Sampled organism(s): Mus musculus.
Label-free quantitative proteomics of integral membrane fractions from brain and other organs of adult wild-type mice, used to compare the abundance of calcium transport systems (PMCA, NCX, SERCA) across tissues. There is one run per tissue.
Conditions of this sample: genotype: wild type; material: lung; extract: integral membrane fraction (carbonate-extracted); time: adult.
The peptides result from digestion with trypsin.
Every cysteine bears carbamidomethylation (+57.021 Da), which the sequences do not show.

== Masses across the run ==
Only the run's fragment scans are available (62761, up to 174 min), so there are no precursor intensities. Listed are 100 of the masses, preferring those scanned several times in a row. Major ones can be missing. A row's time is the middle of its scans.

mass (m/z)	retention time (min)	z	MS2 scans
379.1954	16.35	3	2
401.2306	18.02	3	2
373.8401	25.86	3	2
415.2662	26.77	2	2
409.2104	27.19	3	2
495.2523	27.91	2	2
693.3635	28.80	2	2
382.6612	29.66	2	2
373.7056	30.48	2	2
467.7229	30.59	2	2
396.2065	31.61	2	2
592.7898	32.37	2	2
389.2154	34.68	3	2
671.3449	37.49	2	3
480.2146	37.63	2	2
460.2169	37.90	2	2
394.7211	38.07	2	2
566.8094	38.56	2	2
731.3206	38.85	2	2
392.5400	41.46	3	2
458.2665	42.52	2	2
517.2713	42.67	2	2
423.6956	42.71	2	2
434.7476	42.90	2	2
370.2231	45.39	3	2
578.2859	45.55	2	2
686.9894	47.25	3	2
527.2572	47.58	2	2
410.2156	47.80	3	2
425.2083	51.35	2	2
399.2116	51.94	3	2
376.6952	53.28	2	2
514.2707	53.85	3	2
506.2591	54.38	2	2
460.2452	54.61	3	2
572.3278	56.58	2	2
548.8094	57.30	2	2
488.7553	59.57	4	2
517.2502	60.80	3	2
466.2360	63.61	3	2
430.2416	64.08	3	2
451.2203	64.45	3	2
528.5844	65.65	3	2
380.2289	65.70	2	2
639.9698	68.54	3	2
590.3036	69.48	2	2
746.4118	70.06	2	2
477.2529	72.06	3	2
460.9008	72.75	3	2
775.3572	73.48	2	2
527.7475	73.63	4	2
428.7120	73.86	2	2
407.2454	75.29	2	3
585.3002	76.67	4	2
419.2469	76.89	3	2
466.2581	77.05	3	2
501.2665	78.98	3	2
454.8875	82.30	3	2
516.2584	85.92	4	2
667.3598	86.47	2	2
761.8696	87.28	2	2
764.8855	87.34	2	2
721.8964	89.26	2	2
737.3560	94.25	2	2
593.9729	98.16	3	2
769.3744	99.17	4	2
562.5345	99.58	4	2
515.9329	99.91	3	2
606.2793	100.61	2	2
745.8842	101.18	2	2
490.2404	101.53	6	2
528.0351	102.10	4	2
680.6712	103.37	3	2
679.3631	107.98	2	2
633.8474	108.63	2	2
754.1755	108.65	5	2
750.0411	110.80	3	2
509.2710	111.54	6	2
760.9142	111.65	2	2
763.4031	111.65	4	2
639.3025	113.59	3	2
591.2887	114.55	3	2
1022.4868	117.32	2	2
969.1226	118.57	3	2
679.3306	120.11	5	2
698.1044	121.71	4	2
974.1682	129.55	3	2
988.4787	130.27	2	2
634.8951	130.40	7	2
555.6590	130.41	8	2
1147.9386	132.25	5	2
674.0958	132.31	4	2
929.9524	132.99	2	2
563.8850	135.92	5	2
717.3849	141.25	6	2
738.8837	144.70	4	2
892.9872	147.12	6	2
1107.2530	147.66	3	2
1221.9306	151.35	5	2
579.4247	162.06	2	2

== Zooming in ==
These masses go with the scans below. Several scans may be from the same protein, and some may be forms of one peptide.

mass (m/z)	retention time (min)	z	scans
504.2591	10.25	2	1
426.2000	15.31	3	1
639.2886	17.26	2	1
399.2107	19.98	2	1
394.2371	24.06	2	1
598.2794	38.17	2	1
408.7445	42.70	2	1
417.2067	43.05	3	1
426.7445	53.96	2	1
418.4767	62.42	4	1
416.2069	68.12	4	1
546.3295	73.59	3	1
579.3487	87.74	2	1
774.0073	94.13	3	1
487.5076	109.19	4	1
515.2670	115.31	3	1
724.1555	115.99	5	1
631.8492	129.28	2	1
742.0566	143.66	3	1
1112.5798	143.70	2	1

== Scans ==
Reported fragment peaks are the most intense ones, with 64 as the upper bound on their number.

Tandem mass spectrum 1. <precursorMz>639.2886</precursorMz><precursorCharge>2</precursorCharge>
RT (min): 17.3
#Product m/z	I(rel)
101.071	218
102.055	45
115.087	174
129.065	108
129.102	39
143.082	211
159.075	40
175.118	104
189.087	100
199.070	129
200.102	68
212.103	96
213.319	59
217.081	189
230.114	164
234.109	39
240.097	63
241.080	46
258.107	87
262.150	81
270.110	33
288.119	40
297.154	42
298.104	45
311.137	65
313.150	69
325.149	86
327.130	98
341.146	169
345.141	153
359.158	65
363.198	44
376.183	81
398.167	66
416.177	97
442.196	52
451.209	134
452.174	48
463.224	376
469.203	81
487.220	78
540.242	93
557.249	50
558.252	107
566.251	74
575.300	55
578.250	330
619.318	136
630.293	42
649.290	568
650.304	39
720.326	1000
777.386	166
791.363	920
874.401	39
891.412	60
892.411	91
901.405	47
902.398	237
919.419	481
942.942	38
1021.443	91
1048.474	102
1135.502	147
Ions assigned:
- y1 +R, 175.12
- y2 +S, 262.15
- y4 +SN, 463.22
- y5 +N[Deamidated], 578.25
- y6 +A, 649.29
- y6^2, 325.15
- y7 +A, 720.33
- y8 +A, 791.36
- y9 +Q, 919.42
- y10 +E, 1048.47
- y11 +S, 1135.50
- b2 +AA, 143.08
- b3 +S, 230.11
- b4 +E, 359.16
- b5 +Q, 487.22
- b6 +A, 558.25
- b10, 902.40
- y9-H2O, 901.41
- y9-H2O^2, 451.21
- b3-H2O, 212.10
- b4-H2O, 341.15
- b5-H2O, 469.20
- b6-H2O, 540.24
- a2, 115.09
- p-H2O^2, 630.29
- int(AS), 159.08
- int(SE-CO), 189.09
- int(SE-H2O), 199.07
- int(QA), 200.10
- int(SE), 217.08
- int(EQ-H2O), 240.10
- int(EQ), 258.11
- int(ASE-H2O), 270.11
- int(ASE), 288.12
- int(SEQ-H2O), 327.13
- int(SEQ), 345.14
- int(ASEQ), 416.18
- Q immonium, 101.07
- E immonium, 102.06
Peptide call: AASEQAAAN[Deamidated]SNSR
Confidence: 0.90
Next best: AASEQAAANSN[Deamidated]SR, probability 0.10
Source protein: Lipase maturation factor 2 (Lmf2, Q8C3X8)

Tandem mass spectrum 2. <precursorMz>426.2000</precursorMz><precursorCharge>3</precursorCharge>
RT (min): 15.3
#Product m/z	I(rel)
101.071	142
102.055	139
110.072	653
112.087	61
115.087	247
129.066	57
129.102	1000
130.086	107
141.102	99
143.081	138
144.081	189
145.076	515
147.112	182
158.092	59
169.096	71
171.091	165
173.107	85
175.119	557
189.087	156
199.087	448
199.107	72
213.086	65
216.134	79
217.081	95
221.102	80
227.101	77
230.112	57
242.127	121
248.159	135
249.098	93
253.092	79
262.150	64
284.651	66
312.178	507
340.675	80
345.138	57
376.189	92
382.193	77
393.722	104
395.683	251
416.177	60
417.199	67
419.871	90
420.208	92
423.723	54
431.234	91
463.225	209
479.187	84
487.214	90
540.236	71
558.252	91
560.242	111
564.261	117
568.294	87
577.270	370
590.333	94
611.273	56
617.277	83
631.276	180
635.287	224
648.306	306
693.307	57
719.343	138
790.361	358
Compared with scan 1, the neutral mass is about 0.98 Da lighter. Shared peaks include scan 1's b2, b3, b5, b6, y1, y2 and y4. Shifted by that mass: scan 1's y5 to 577.27, y6 to 648.31, y7 to 719.34.
Ions assigned:
- y1 +R, 175.12
- y2 +S, 262.15
- y4 +SN, 463.23
- y5 +N, 577.27
- y6 +A, 648.31
- y7 +A, 719.34
- b2 +AA, 143.08
- b3 +S, 230.11
- b5 +EQ, 487.21
- b6 +A, 558.25
- y1-NH3, 158.09
- y5-NH3, 560.24
- y6-NH3, 631.28
- b6-H2O, 540.24
- b7-H2O, 611.27
- a2, 115.09
- int(SEQ), 345.14
- int(ASEQ), 416.18
- Q immonium, 101.07
- E immonium, 102.06
- R-NH3 immonium, 112.09
Peptide call: AASEQAAANSNSR
Confidence: 0.99
Source protein: Lipase maturation factor 2 (Lmf2, Q8C3X8)

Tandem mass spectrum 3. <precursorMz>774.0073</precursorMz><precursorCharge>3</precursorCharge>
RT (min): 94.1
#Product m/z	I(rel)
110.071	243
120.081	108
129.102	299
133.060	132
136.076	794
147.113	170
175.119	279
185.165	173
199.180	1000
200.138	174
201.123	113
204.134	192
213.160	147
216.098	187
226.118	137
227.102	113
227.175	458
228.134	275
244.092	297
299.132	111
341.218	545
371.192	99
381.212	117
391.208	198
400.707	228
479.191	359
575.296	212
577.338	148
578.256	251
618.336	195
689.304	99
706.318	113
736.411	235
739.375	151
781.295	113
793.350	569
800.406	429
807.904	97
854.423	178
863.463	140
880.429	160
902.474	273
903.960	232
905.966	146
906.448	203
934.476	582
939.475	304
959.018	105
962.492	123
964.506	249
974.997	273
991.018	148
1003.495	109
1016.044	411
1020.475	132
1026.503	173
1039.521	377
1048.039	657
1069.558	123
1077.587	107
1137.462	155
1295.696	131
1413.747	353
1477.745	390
Ions assigned:
- y1 +K, 147.11
- y2 +G, 204.13
- y4 +CD, 479.19
- y5 +V, 578.26
- y6 +Q, 706.32
- y7 +S, 793.35
- y9 +NL, 1020.48
- b3 +TGG, 216.10
- b8, 781.30
- b12, 1137.46
- y1-H2O, 129.10
- b4-H2O, 299.13
- int(GAD), 244.09
- Y immonium, 136.08
Peptide call: TGGTYGEDLGADYNLSQVCDGK
Confidence: 0.99
Source protein: Fatty acid synthase (Fasn, P19096)
Likely co-fragmented peptide: IINLGPVHPGPLSPEPQPM[Oxidation]GVR, charge 3, m/z 774.42; its peaks: y1 175.12, b2 227.18, b3 341.22, y5 575.30, y7 800.41, y9 1026.50, y14 1477.75

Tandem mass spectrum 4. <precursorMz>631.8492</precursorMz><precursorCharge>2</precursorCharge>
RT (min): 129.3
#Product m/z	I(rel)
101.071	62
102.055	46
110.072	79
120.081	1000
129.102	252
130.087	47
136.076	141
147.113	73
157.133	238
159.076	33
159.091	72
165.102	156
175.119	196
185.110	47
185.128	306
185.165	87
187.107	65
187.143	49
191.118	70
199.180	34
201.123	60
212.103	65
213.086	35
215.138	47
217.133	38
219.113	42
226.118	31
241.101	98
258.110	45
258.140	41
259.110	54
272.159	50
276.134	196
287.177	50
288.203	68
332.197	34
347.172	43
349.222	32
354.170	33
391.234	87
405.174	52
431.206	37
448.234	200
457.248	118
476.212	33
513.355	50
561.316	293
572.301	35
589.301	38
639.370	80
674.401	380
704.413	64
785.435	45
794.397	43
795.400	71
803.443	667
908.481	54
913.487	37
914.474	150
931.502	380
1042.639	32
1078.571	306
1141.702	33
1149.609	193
Ions assigned:
- y1 +R, 175.12
- y2 +L, 288.20
- y3 +C, 448.23
- y4 +L, 561.32
- y5 +L, 674.40
- y6 +E, 803.44
- y7 +Q, 931.50
- y8 +F, 1078.57
- y9 +A, 1149.61
- b2 +IA, 185.13
- b3 +F, 332.20
- b5 +QE, 589.30
- y3-NH3, 431.21
- y6-H2O, 785.44
- y7-H2O, 913.49
- y7-NH3, 914.47
- y7-H2O^2, 457.25
- a2, 157.13
- int(AF-CO), 191.12
- int(AF), 219.11
- int(QE), 258.11
- int(FQ), 276.13
- int(AFQ), 347.17
- int(FQE), 405.17
- int(AFQE), 476.21
- Q immonium, 101.07
- E immonium, 102.06
- F immonium, 120.08
Peptide call: IAFQELLCLR
Confidence: 0.99
Source protein: Beta-2 adrenergic receptor (Adrb2, P18762)

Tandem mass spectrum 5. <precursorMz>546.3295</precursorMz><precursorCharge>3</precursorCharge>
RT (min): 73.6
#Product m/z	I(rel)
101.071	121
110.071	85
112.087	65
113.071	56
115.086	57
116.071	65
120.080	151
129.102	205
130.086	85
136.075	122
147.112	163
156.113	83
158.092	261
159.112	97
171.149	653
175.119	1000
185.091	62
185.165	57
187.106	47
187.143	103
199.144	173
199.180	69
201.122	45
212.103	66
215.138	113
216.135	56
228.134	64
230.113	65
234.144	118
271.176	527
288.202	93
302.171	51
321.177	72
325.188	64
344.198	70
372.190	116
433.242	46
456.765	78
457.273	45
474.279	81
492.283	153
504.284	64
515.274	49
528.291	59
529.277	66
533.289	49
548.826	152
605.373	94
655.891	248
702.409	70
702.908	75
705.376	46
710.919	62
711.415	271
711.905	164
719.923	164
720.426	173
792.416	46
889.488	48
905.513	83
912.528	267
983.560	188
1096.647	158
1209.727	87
Ions assigned:
- y1 +K, 147.11
- y2 +S, 234.14
- y3 +S, 321.18
- y8, 912.53
- y8^2, 456.77
- y9 +A, 983.56
- y9^2, 492.28
- y10 +L, 1096.65
- y10^2, 548.83
- y11 +L, 1209.73
- y11^2, 605.37
- y12^2 +T, 655.89
- y13^2 +Q, 719.92
- b2 +VV, 199.14
- y1-H2O, 129.10
- y1-NH3, 130.09
- y2-H2O, 216.14
- y13-H2O^2, 710.92
- y13-NH3^2, 711.42
- a2, 171.15
- Q immonium, 101.07
- R-NH3 immonium, 112.09
- y13^2 M+1, 720.43
Peptide call: VVQTLLAPRPLQSSK
Confidence: 0.99
Source protein: Lipase maturation factor 2 (Lmf2, Q8C3X8)

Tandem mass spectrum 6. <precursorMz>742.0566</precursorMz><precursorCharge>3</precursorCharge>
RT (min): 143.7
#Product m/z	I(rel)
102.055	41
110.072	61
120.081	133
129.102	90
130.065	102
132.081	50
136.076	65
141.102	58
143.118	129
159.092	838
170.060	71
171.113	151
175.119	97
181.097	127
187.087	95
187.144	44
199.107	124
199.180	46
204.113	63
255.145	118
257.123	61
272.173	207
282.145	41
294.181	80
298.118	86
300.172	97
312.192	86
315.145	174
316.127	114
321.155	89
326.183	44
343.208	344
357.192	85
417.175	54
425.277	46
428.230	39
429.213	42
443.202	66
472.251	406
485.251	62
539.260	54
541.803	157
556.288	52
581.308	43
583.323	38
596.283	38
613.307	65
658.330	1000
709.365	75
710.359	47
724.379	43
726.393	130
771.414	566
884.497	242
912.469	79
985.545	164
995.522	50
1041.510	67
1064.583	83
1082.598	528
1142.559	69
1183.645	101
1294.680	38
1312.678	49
Ions assigned:
- y1 +R, 175.12
- y2 +P, 272.17
- y3 +A, 343.21
- y4 +E, 472.25
- y5 +W, 658.33
- y6 +L, 771.41
- y7 +L, 884.50
- y8 +T, 985.55
- y9 +P, 1082.60
- y9^2, 541.80
- y10 +T, 1183.65
- y11 +E, 1312.68
- b2 +GL, 171.11
- b3 +W, 357.19
- b4 +Q, 485.25
- b5 +Q, 613.31
- b6 +L, 726.39
- b7 +W, 912.47
- b8 +E, 1041.51
- b9 +T, 1142.56
- y2-NH3, 255.15
- y3-NH3, 326.18
- y5-NH3^2, 321.16
- y9-H2O, 1064.58
- y10-H2O^2, 583.32
- y11-H2O, 1294.68
- b5-NH3, 596.28
- b6-NH3, 709.37
- a2, 143.12
- int(TP-H2O), 181.10
- int(TP), 199.11
- int(QQ), 257.12
- int(PTL-H2O), 294.18
- int(WE-H2O), 298.12
- int(LW), 300.17
- int(PTL), 312.19
- int(WQ), 315.15
- int(WE), 316.13
- int(WET), 417.18
- int(PTLL), 425.28
- int(LWQ), 428.23
- int(LWE), 429.21
- int(WQQ), 443.20
- int(LWQQ), 556.29
- E immonium, 102.06
- W immonium, 159.09
Peptide call: GLWQQLWETPTLLWEAPR
Confidence: 0.99
Source protein: Lipase maturation factor 2 (Lmf2, Q8C3X8)

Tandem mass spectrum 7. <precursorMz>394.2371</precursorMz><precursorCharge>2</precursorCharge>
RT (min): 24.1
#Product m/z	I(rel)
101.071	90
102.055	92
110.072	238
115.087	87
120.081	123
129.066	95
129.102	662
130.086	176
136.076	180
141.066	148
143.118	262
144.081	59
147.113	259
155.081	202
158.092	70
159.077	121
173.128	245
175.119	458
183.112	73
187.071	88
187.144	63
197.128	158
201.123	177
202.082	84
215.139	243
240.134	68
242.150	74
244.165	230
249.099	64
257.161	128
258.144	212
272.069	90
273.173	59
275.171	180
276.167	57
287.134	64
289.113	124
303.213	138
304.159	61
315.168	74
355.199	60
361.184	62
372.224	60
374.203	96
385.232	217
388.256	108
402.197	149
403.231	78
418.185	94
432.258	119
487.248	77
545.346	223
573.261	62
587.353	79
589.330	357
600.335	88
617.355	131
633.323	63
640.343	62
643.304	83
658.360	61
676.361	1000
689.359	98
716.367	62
Ions assigned:
- y1 +R, 175.12
- y3 +LD, 403.23
- b2 +TI, 215.14
- y1-NH3, 158.09
- b2-H2O, 197.13
- a2, 187.14
- p-H2O^2, 385.23
Peptide call: TIAVLDR
Confidence: 0.40
Next best: TLVAVER, probability 0.20
Source protein: Cadherin-2 (Cdh2, P15116) (or a close relative), if the peptide is right

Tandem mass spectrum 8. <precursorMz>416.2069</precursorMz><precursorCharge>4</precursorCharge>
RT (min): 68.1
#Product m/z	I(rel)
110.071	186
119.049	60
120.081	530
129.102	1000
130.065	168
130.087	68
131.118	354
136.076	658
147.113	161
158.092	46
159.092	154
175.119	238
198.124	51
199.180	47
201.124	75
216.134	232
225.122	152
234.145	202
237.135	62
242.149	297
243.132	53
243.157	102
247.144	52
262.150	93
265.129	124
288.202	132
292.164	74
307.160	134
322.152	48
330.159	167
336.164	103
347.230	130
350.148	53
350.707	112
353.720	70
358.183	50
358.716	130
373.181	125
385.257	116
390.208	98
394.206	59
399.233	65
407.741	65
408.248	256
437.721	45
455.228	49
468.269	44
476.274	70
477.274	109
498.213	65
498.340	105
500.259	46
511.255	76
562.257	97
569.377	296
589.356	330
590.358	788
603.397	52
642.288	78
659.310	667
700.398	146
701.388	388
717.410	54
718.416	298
Ions assigned:
- y1 +R, 175.12
- y2 +S, 262.15
- y3 +Q, 390.21
- y5 +GD, 562.26
- y6 +P, 659.31
- y6^2, 330.16
- y7^2 +K, 394.21
- y8^2 +S, 437.72
- y9^2 +F, 511.26
- b2 +YK, 292.16
- b3 +Y, 455.23
- y1-NH3, 158.09
- y3-NH3, 373.18
- y6-NH3, 642.29
- F immonium, 120.08
- Y immonium, 136.08
- W immonium, 159.09
Peptide call: YKYWFSKPGDQSR
Confidence: 0.99
Source protein: Lipase maturation factor 2 (Lmf2, Q8C3X8)

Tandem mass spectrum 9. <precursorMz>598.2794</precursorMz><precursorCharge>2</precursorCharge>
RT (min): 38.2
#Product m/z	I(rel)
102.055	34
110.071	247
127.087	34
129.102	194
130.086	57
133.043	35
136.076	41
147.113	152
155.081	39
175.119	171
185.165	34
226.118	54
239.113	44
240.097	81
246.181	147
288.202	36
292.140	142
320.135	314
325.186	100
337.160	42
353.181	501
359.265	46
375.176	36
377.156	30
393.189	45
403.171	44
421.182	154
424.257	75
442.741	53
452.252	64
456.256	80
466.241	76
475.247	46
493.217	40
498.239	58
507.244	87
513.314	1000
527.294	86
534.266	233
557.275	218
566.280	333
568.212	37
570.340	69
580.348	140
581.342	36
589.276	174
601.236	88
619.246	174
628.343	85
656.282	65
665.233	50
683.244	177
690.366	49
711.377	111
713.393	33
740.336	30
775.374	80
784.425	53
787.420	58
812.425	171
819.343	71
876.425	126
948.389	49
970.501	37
Ions assigned:
- y1 +R, 175.12
- y2 +L, 288.20
- y4 +PQ, 513.31
- y5 +D, 628.34
- y6 +M[Oxidation], 775.37
- y7 +T, 876.43
- y8^2 +H, 507.24
- b3 +[Gln->pyro-Glu]-QAH, 320.14
- b4 +T, 421.18
- b5 +M[Oxidation], 568.21
- b6 +D, 683.24
- y6-CH4SO, 711.38
- y7-CH4SO, 812.43
- y8-CH4SO^2, 475.25
- y8-H2O^2, 498.24
- b4-H2O, 403.17
- b6-CH4SO, 619.25
- b6-H2O, 665.23
- a2, 155.08
- a3, 292.14
- a4, 393.19
- p-CH4SO^2, 566.28
- p-H2O^2, 589.28
- int(PQ), 226.12
- int(HT), 239.11
- H immonium, 110.07
Peptide call: [Gln->pyro-Glu]-QAHTM[Oxidation]DPQLR
Confidence: 0.99
Source protein: Fatty acid synthase (Fasn, P19096)
Likely co-fragmented peptide: CSEYYSCAR, charge 2, m/z 598.23; its peaks: y4 493.22, y5 656.28, y6 819.34, y7 948.39

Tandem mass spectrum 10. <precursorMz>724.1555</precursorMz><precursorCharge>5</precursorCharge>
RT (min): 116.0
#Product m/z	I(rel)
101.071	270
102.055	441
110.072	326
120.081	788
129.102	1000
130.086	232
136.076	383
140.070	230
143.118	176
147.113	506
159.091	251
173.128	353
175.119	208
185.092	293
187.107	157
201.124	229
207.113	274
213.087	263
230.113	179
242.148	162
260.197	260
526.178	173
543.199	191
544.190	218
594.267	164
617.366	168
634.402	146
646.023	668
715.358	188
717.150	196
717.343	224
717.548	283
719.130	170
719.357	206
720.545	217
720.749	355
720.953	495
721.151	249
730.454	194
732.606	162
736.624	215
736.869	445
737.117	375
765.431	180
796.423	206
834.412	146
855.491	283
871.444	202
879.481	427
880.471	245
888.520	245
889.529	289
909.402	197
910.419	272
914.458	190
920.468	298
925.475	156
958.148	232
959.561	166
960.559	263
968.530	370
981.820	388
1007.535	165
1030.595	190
Ions assigned:
- y1 +K, 147.11
- y2 +L, 260.20
- y5 +NFL, 634.40
- y6 +M, 765.43
- y7 +N, 879.48
- y8 +Q, 1007.54
- y13^2, 796.42
- y15^2 +EE, 925.48
- y21^3, 834.41
- y24^3 +NEQ, 958.15
- y25^3 +A, 981.82
- b2 +QT, 230.11
- y1-H2O, 129.10
- y1-NH3, 130.09
- y5-NH3, 617.37
- b2-NH3, 213.09
- b5-H2O, 543.20
- b5-NH3, 544.19
- a1, 101.07
- p-H2O^5, 720.55
- p-NH3^5, 720.75
- E immonium, 102.06
- H immonium, 110.07
- F immonium, 120.08
- p-NH3^5 M+1, 720.95
- p-NH3^5 M+2, 721.15
Peptide call: QTEDSLANEQDHLASKEEELKDVQNMNFLLK
Confidence: 0.90
Source protein: Kinectin (Ktn1, Q61595)

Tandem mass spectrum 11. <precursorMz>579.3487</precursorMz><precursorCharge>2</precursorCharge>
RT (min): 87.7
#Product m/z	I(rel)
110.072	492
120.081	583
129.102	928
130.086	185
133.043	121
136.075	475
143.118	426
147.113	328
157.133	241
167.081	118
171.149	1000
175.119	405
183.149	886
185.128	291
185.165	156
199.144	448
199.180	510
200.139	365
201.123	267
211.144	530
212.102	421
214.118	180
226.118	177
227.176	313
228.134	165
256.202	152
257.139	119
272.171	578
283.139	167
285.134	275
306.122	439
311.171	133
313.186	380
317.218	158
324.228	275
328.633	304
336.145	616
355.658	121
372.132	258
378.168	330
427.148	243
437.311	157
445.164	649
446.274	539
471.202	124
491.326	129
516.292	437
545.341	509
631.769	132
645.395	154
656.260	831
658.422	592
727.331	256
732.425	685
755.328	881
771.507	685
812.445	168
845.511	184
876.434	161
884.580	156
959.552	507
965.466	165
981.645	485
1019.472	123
Ions assigned:
- y1 +K, 147.11
- y3 +GL, 317.22
- y6 +SLQ, 645.40
- y7 +S, 732.43
- y8 +I, 845.51
- y9 +N, 959.55
- b2 +VV, 199.14
- b3 +N, 313.19
- y1-H2O, 129.10
- y1-NH3, 130.09
- a2, 171.15
Peptide call: VVNISSLQGLK
Confidence: 0.99
Source protein: Carbonyl reductase [NADPH] 3 (Cbr3, Q8K354)

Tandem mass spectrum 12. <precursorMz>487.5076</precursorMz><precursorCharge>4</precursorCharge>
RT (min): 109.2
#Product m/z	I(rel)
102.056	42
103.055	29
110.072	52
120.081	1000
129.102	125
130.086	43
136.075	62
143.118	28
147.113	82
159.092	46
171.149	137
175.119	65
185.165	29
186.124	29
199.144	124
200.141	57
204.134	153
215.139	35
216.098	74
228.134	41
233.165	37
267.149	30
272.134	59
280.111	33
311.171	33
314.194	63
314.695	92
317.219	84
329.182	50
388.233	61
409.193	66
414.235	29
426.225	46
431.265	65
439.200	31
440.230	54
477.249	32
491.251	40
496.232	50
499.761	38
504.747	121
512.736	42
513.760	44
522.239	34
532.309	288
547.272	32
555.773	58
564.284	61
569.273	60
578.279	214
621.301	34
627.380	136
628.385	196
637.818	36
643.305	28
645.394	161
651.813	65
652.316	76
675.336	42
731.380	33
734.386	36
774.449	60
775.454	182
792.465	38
Ions assigned:
- y1 +K, 147.11
- y2 +G, 204.13
- y3 +L, 317.22
- y4 +N, 431.27
- y5 +T, 532.31
- y6 +L, 645.39
- y7 +F, 792.47
- b2 +RD, 272.13
- b3 +H, 409.19
- b5 +KD, 652.32
- b7^2 +NL, 440.23
- b8^2 +E, 504.75
- b9^2 +F, 578.28
- b10^2 +F, 651.81
- y1-H2O, 129.10
- y1-NH3, 130.09
- y2-H2O, 186.12
- y4-NH3, 414.24
- y6-H2O, 627.38
- y6-H2O^2, 314.19
- y7-H2O, 774.45
- b8-NH3^2, 496.23
- b9-H2O^2, 569.27
- b10-NH3^2, 643.31
- int(NL-CO), 200.14
- int(LT), 215.14
- int(TN), 216.10
- int(NL), 228.13
- int(LTN-H2O), 311.17
- int(LTN), 329.18
- E immonium, 102.06
- H immonium, 110.07
- F immonium, 120.08
Peptide call: RDHKDNLEFFLTNLGK
Confidence: 0.99
Source protein: Fatty acid synthase (Fasn, P19096)

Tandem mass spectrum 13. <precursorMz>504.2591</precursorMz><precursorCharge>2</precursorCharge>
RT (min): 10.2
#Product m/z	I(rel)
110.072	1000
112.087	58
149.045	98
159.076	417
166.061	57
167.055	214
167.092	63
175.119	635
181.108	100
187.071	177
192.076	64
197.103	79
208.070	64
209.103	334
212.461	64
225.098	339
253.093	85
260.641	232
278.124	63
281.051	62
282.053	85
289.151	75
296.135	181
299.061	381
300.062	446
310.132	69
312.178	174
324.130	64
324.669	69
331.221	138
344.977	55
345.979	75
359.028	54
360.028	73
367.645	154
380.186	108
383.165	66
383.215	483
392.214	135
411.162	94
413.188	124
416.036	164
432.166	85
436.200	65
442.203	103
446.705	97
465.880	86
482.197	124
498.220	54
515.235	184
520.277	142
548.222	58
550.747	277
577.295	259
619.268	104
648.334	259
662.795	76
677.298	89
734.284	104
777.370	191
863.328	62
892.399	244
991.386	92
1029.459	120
Ions assigned: none
Peptide call: unidentified

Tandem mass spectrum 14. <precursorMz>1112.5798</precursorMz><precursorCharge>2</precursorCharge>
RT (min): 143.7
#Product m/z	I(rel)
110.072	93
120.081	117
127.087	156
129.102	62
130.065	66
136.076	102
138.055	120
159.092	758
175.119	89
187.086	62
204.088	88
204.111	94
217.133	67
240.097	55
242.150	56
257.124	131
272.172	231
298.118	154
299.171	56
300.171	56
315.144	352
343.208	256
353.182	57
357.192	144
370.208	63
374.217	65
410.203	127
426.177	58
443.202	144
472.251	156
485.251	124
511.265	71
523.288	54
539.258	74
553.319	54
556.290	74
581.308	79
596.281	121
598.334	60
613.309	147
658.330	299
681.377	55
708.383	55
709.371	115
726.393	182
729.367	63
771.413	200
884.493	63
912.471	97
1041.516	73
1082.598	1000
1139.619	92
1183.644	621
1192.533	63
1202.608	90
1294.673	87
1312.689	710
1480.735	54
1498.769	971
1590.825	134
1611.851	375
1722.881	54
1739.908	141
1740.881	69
The same neutral mass as scan 6, in a different charge state and at about the same time. The peaks in common include scan 6's y3, y4, y5, y6, y7, y9, y10 and y11.
Ions assigned:
- y1 +R, 175.12
- y2 +P, 272.17
- y3 +A, 343.21
- y4 +E, 472.25
- y5 +W, 658.33
- y6 +L, 771.41
- y7 +L, 884.49
- y9 +PT, 1082.60
- y10 +T, 1183.64
- y11 +E, 1312.69
- y12 +W, 1498.77
- y13 +L, 1611.85
- y14 +Q, 1739.91
- b3 +GLW, 357.19
- b4 +Q, 485.25
- b5 +Q, 613.31
- b6 +L, 726.39
- b7 +W, 912.47
- b8 +E, 1041.52
- y11-H2O, 1294.67
- y14-NH3, 1722.88
- b5-NH3, 596.28
- b6-H2O, 708.38
- b6-NH3, 709.37
- int(QL), 242.15
- int(QQ), 257.12
- int(LW), 300.17
- int(WQ), 315.14
- int(QQL), 370.21
- int(WQQ), 443.20
- int(LWQQ), 556.29
- W immonium, 159.09
Peptide call: GLWQQLWETPTLLWEAPR
Confidence: 0.99
Source protein: Lipase maturation factor 2 (Lmf2, Q8C3X8)

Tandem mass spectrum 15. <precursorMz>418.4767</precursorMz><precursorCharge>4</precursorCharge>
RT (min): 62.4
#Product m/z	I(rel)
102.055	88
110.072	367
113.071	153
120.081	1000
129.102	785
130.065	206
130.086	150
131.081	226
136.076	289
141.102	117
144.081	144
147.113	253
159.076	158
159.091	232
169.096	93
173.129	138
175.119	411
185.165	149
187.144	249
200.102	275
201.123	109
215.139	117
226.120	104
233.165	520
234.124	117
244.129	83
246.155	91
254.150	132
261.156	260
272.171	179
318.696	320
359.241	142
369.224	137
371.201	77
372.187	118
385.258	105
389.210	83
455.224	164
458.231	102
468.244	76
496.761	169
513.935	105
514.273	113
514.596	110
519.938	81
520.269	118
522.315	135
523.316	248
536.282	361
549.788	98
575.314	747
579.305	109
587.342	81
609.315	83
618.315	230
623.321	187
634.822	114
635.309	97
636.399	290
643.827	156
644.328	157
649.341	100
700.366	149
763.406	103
Ions assigned:
- y1 +K, 147.11
- y2 +N, 261.16
- y2^2, 131.08
- y3 +Q, 389.21
- y4 +F, 536.28
- y6 +NI, 763.41
- y9^2 +KEH, 579.31
- y10^2 +E, 643.83
- y11^2 +L, 700.37
- y13^3 +GT, 519.94
- y1-H2O, 129.10
- y1-NH3, 130.09
- y2-NH3, 244.13
- y3-H2O, 371.20
- y3-NH3, 372.19
- y10-H2O^2, 634.82
- y10-NH3^2, 635.31
- b3-H2O, 254.15
- E immonium, 102.06
- H immonium, 110.07
- F immonium, 120.08
- y13^3 M+1, 520.27
- y10^2 M+1, 644.33
Peptide call: IGTLEKEHNIFQNK
Confidence: 0.99
Source protein: Kinectin (Ktn1, Q61595)

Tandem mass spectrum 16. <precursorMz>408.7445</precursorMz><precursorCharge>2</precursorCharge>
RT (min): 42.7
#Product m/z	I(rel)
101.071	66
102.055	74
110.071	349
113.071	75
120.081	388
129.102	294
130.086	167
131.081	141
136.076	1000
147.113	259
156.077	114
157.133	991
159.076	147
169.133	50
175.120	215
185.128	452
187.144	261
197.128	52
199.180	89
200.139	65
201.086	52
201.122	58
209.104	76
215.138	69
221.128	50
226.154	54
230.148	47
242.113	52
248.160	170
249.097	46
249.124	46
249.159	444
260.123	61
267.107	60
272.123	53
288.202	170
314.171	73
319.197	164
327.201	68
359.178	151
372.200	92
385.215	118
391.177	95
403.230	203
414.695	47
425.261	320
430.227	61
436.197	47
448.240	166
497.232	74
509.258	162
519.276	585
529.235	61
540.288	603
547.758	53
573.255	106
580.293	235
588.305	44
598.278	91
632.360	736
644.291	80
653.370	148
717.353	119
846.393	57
Ions assigned:
- y1 +K, 147.11
- y2 +T, 248.16
- y3 +A, 319.20
- y4 +E, 448.24
- y5 +A, 519.28
- y6 +I, 632.36
- b2 +AL, 185.13
- y1-H2O, 129.10
- y1-NH3, 130.09
- y2-H2O, 230.15
- y4-H2O, 430.23
- a2, 157.13
- int(AEA), 272.12
- int(IAE), 314.17
- E immonium, 102.06
Peptide call: ALIAEATK
Confidence: 0.99
Source protein: Fatty acid synthase (Fasn, P19096)
Likely co-fragmented peptide: TGTITTFEHAHNM[Oxidation]R, charge 4, m/z 408.70; its peaks: b2 159.08, y1 175.12, b3 260.12, y3 436.20, y4 573.26, y5 644.29

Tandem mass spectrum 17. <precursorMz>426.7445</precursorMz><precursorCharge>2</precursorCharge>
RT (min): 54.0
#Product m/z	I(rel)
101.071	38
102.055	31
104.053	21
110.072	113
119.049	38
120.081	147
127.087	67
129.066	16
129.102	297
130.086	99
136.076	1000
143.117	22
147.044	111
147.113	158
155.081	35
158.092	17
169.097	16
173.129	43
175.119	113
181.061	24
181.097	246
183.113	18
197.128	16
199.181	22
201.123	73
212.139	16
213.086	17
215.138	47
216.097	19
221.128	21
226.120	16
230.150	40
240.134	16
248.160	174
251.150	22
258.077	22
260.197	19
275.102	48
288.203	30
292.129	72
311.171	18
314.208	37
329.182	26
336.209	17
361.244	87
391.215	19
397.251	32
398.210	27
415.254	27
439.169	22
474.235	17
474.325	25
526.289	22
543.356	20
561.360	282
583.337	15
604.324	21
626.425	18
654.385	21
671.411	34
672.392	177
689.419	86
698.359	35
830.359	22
Ions assigned:
- y1 +K, 147.11
- y2 +T, 248.16
- y3 +L, 361.24
- y4 +L, 474.33
- y5 +S, 561.36
- y6 +Q, 689.42
- b2 +YQ, 292.13
- y1-H2O, 129.10
- y1-NH3, 130.09
- y2-H2O, 230.15
- y6-H2O, 671.41
- y6-NH3, 672.39
- y6-H2O^2, 336.21
- b2-NH3, 275.10
- b4-H2O, 474.24
- int(SL-CO), 173.13
- int(SL-H2O), 183.11
- int(LT-H2O), 197.13
- int(SL), 201.12
- int(LT), 215.14
- int(QS), 216.10
- int(QSL-H2O), 311.17
- int(SLL), 314.21
- int(QSL), 329.18
- int(SLLT), 415.25
- Q immonium, 101.07
- Y immonium, 136.08
Peptide call: YQSLLTK
Confidence: 0.99
Source protein: Beta-2 adrenergic receptor (Adrb2, P18762)

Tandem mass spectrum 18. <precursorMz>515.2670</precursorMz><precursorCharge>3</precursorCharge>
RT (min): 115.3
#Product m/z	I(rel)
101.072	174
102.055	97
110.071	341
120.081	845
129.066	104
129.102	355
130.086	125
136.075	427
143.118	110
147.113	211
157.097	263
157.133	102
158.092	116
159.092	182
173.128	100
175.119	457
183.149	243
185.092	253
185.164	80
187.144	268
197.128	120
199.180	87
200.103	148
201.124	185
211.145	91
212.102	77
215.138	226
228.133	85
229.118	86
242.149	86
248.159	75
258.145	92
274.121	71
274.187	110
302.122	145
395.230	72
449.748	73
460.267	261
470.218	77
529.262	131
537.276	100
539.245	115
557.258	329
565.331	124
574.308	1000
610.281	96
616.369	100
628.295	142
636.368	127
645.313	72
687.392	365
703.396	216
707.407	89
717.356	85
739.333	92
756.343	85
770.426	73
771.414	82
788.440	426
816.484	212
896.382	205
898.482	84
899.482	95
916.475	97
Ions assigned:
- y1 +R, 175.12
- y2 +V, 274.19
- y3 +W, 460.27
- y4 +N, 574.31
- y5 +L, 687.39
- y6 +T, 788.44
- b2 +SP, 185.09
- b6, 557.26
- b7 +A, 628.30
- b8 +Q, 756.34
- y1-NH3, 158.09
- y6-H2O, 770.43
- y6-NH3, 771.41
- y7-H2O, 898.48
- y7-NH3, 899.48
- y7-H2O^2, 449.75
- b6-H2O, 539.25
- b7-H2O, 610.28
- b8-NH3, 739.33
- a2, 157.10
- a6, 529.26
- int(TL-CO), 187.14
- int(TL-H2O), 197.13
- int(AQ), 200.10
- int(TL), 215.14
- int(LN), 228.13
- int(GLA), 242.15
- Q immonium, 101.07
- W immonium, 159.09
Peptide call: SPSN[Deamidated]GLAQTLNWVR
Confidence: 0.95
Source protein: Lipase maturation factor 2 (Lmf2, Q8C3X8)

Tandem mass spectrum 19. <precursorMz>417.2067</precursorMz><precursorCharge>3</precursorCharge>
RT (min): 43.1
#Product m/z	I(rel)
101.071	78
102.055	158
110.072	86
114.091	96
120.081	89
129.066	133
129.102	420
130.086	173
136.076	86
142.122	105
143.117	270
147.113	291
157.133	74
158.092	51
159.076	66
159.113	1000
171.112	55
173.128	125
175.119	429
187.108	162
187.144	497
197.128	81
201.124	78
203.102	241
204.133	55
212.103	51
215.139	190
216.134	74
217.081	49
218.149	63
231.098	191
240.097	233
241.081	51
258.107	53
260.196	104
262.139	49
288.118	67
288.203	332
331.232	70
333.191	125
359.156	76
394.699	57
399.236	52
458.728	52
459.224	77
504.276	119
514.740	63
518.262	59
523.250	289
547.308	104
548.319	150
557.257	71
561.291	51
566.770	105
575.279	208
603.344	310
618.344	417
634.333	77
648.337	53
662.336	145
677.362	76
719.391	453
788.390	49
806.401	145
Ions assigned:
- y1 +K, 147.11
- y2 +W, 333.19
- y4 +SK, 548.32
- y5 +E, 677.36
- y6 +E, 806.40
- b2 +SV, 187.11
- y1-H2O, 129.10
- y1-NH3, 130.09
- y6-H2O, 788.39
- y6-H2O^2, 394.70
- y7-H2O^2, 458.73
- y7-NH3^2, 459.22
- y8-H2O^2, 523.25
- a2, 159.11
- Q immonium, 101.07
- E immonium, 102.06
Peptide call: SVEQEESKWK
Confidence: 0.99
Source protein: Kinectin (Ktn1, Q61595)
Likely co-fragmented peptide: ITASEALK, charge 2, m/z 416.74; its peaks: b2 215.14, y2 260.20, y3 331.23, y5 547.31, y6 618.34, y7 719.39

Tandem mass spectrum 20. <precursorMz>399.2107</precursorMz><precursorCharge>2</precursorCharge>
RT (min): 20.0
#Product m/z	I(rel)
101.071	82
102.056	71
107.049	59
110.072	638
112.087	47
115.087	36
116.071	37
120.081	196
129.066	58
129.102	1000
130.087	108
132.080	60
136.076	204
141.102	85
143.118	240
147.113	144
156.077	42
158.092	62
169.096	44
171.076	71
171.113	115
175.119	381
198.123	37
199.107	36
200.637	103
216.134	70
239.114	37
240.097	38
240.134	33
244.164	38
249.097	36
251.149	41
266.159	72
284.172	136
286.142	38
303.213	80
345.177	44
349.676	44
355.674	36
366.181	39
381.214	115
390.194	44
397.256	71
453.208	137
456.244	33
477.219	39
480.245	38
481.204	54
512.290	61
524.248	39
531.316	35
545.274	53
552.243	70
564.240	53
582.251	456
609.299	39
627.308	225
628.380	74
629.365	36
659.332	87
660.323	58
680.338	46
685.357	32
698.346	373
Ions assigned:
- y1 +K, 147.11
- y2 +H, 284.17
- y3 +L, 397.26
- y4 +D, 512.29
- y5 +D, 627.31
- y6 +A, 698.35
- y6^2, 349.68
- b2 +VA, 171.11
- b3 +D, 286.14
- y1-H2O, 129.10
- y1-NH3, 130.09
- y2-H2O, 266.16
- y5-H2O, 609.30
- y6-H2O, 680.34
- a2, 143.12
- int(DDLH), 481.20
- H immonium, 110.07
Peptide call: VADDLHK
Confidence: 0.99
Source protein: Kinectin (Ktn1, Q61595)

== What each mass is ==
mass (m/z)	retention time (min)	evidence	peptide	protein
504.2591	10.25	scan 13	no label	-
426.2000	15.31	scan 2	AASEQAAANSNSR	Lmf2
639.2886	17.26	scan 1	AASEQAAAN[Deamidated]SNSR (site uncertain)	Lmf2
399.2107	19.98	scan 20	VADDLHK	Ktn1
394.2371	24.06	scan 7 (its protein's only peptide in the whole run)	TIAVLDR (only a guess)	Cdh2 (or a close relative), if the peptide is right (rests on one peptide)
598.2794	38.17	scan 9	[Gln->pyro-Glu]-QAHTM[Oxidation]DPQLR	Fasn
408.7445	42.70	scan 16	ALIAEATK	Fasn
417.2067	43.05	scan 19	SVEQEESKWK	Ktn1
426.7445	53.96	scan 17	YQSLLTK	Adrb2
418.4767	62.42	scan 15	IGTLEKEHNIFQNK	Ktn1
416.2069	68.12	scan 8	YKYWFSKPGDQSR	Lmf2
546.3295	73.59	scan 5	VVQTLLAPRPLQSSK	Lmf2
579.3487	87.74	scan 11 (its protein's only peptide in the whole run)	VVNISSLQGLK	Cbr3 (rests on one peptide)
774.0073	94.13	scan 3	TGGTYGEDLGADYNLSQVCDGK	Fasn
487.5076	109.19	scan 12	RDHKDNLEFFLTNLGK	Fasn
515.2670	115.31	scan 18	SPSN[Deamidated]GLAQTLNWVR	Lmf2
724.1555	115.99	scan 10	QTEDSLANEQDHLASKEEELKDVQNMNFLLK	Ktn1
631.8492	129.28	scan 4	IAFQELLCLR	Adrb2
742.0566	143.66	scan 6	GLWQQLWETPTLLWEAPR	Lmf2
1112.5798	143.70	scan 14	GLWQQLWETPTLLWEAPR	Lmf2

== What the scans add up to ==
- Scans 1, 2, 5, 6, 8, 14 and 18: 5 peptides of Lipase maturation factor 2 (Lmf2, Q8C3X8). These scans cover residues 52-69, 561-573, 613-626, 650-664 and 681-693 of its 702 residues.
- Scans 3, 9, 12 and 16: 4 peptides of Fatty acid synthase (Fasn, P19096). These scans cover residues 71-80, 787-802, 1947-1954 and 2443-2464 of its 2504 residues.
- Scans 4 and 17: 2 peptides of Beta-2 adrenergic receptor (Adrb2, P18762). These scans cover residues 141-147 and 334-343 of its 418 residues.
- Scans 10, 15, 19 and 20: 4 peptides of Kinectin (Ktn1, Q61595). These scans cover residues 383-396, 621-651, 1132-1141 and 1255-1261 of its 1327 residues.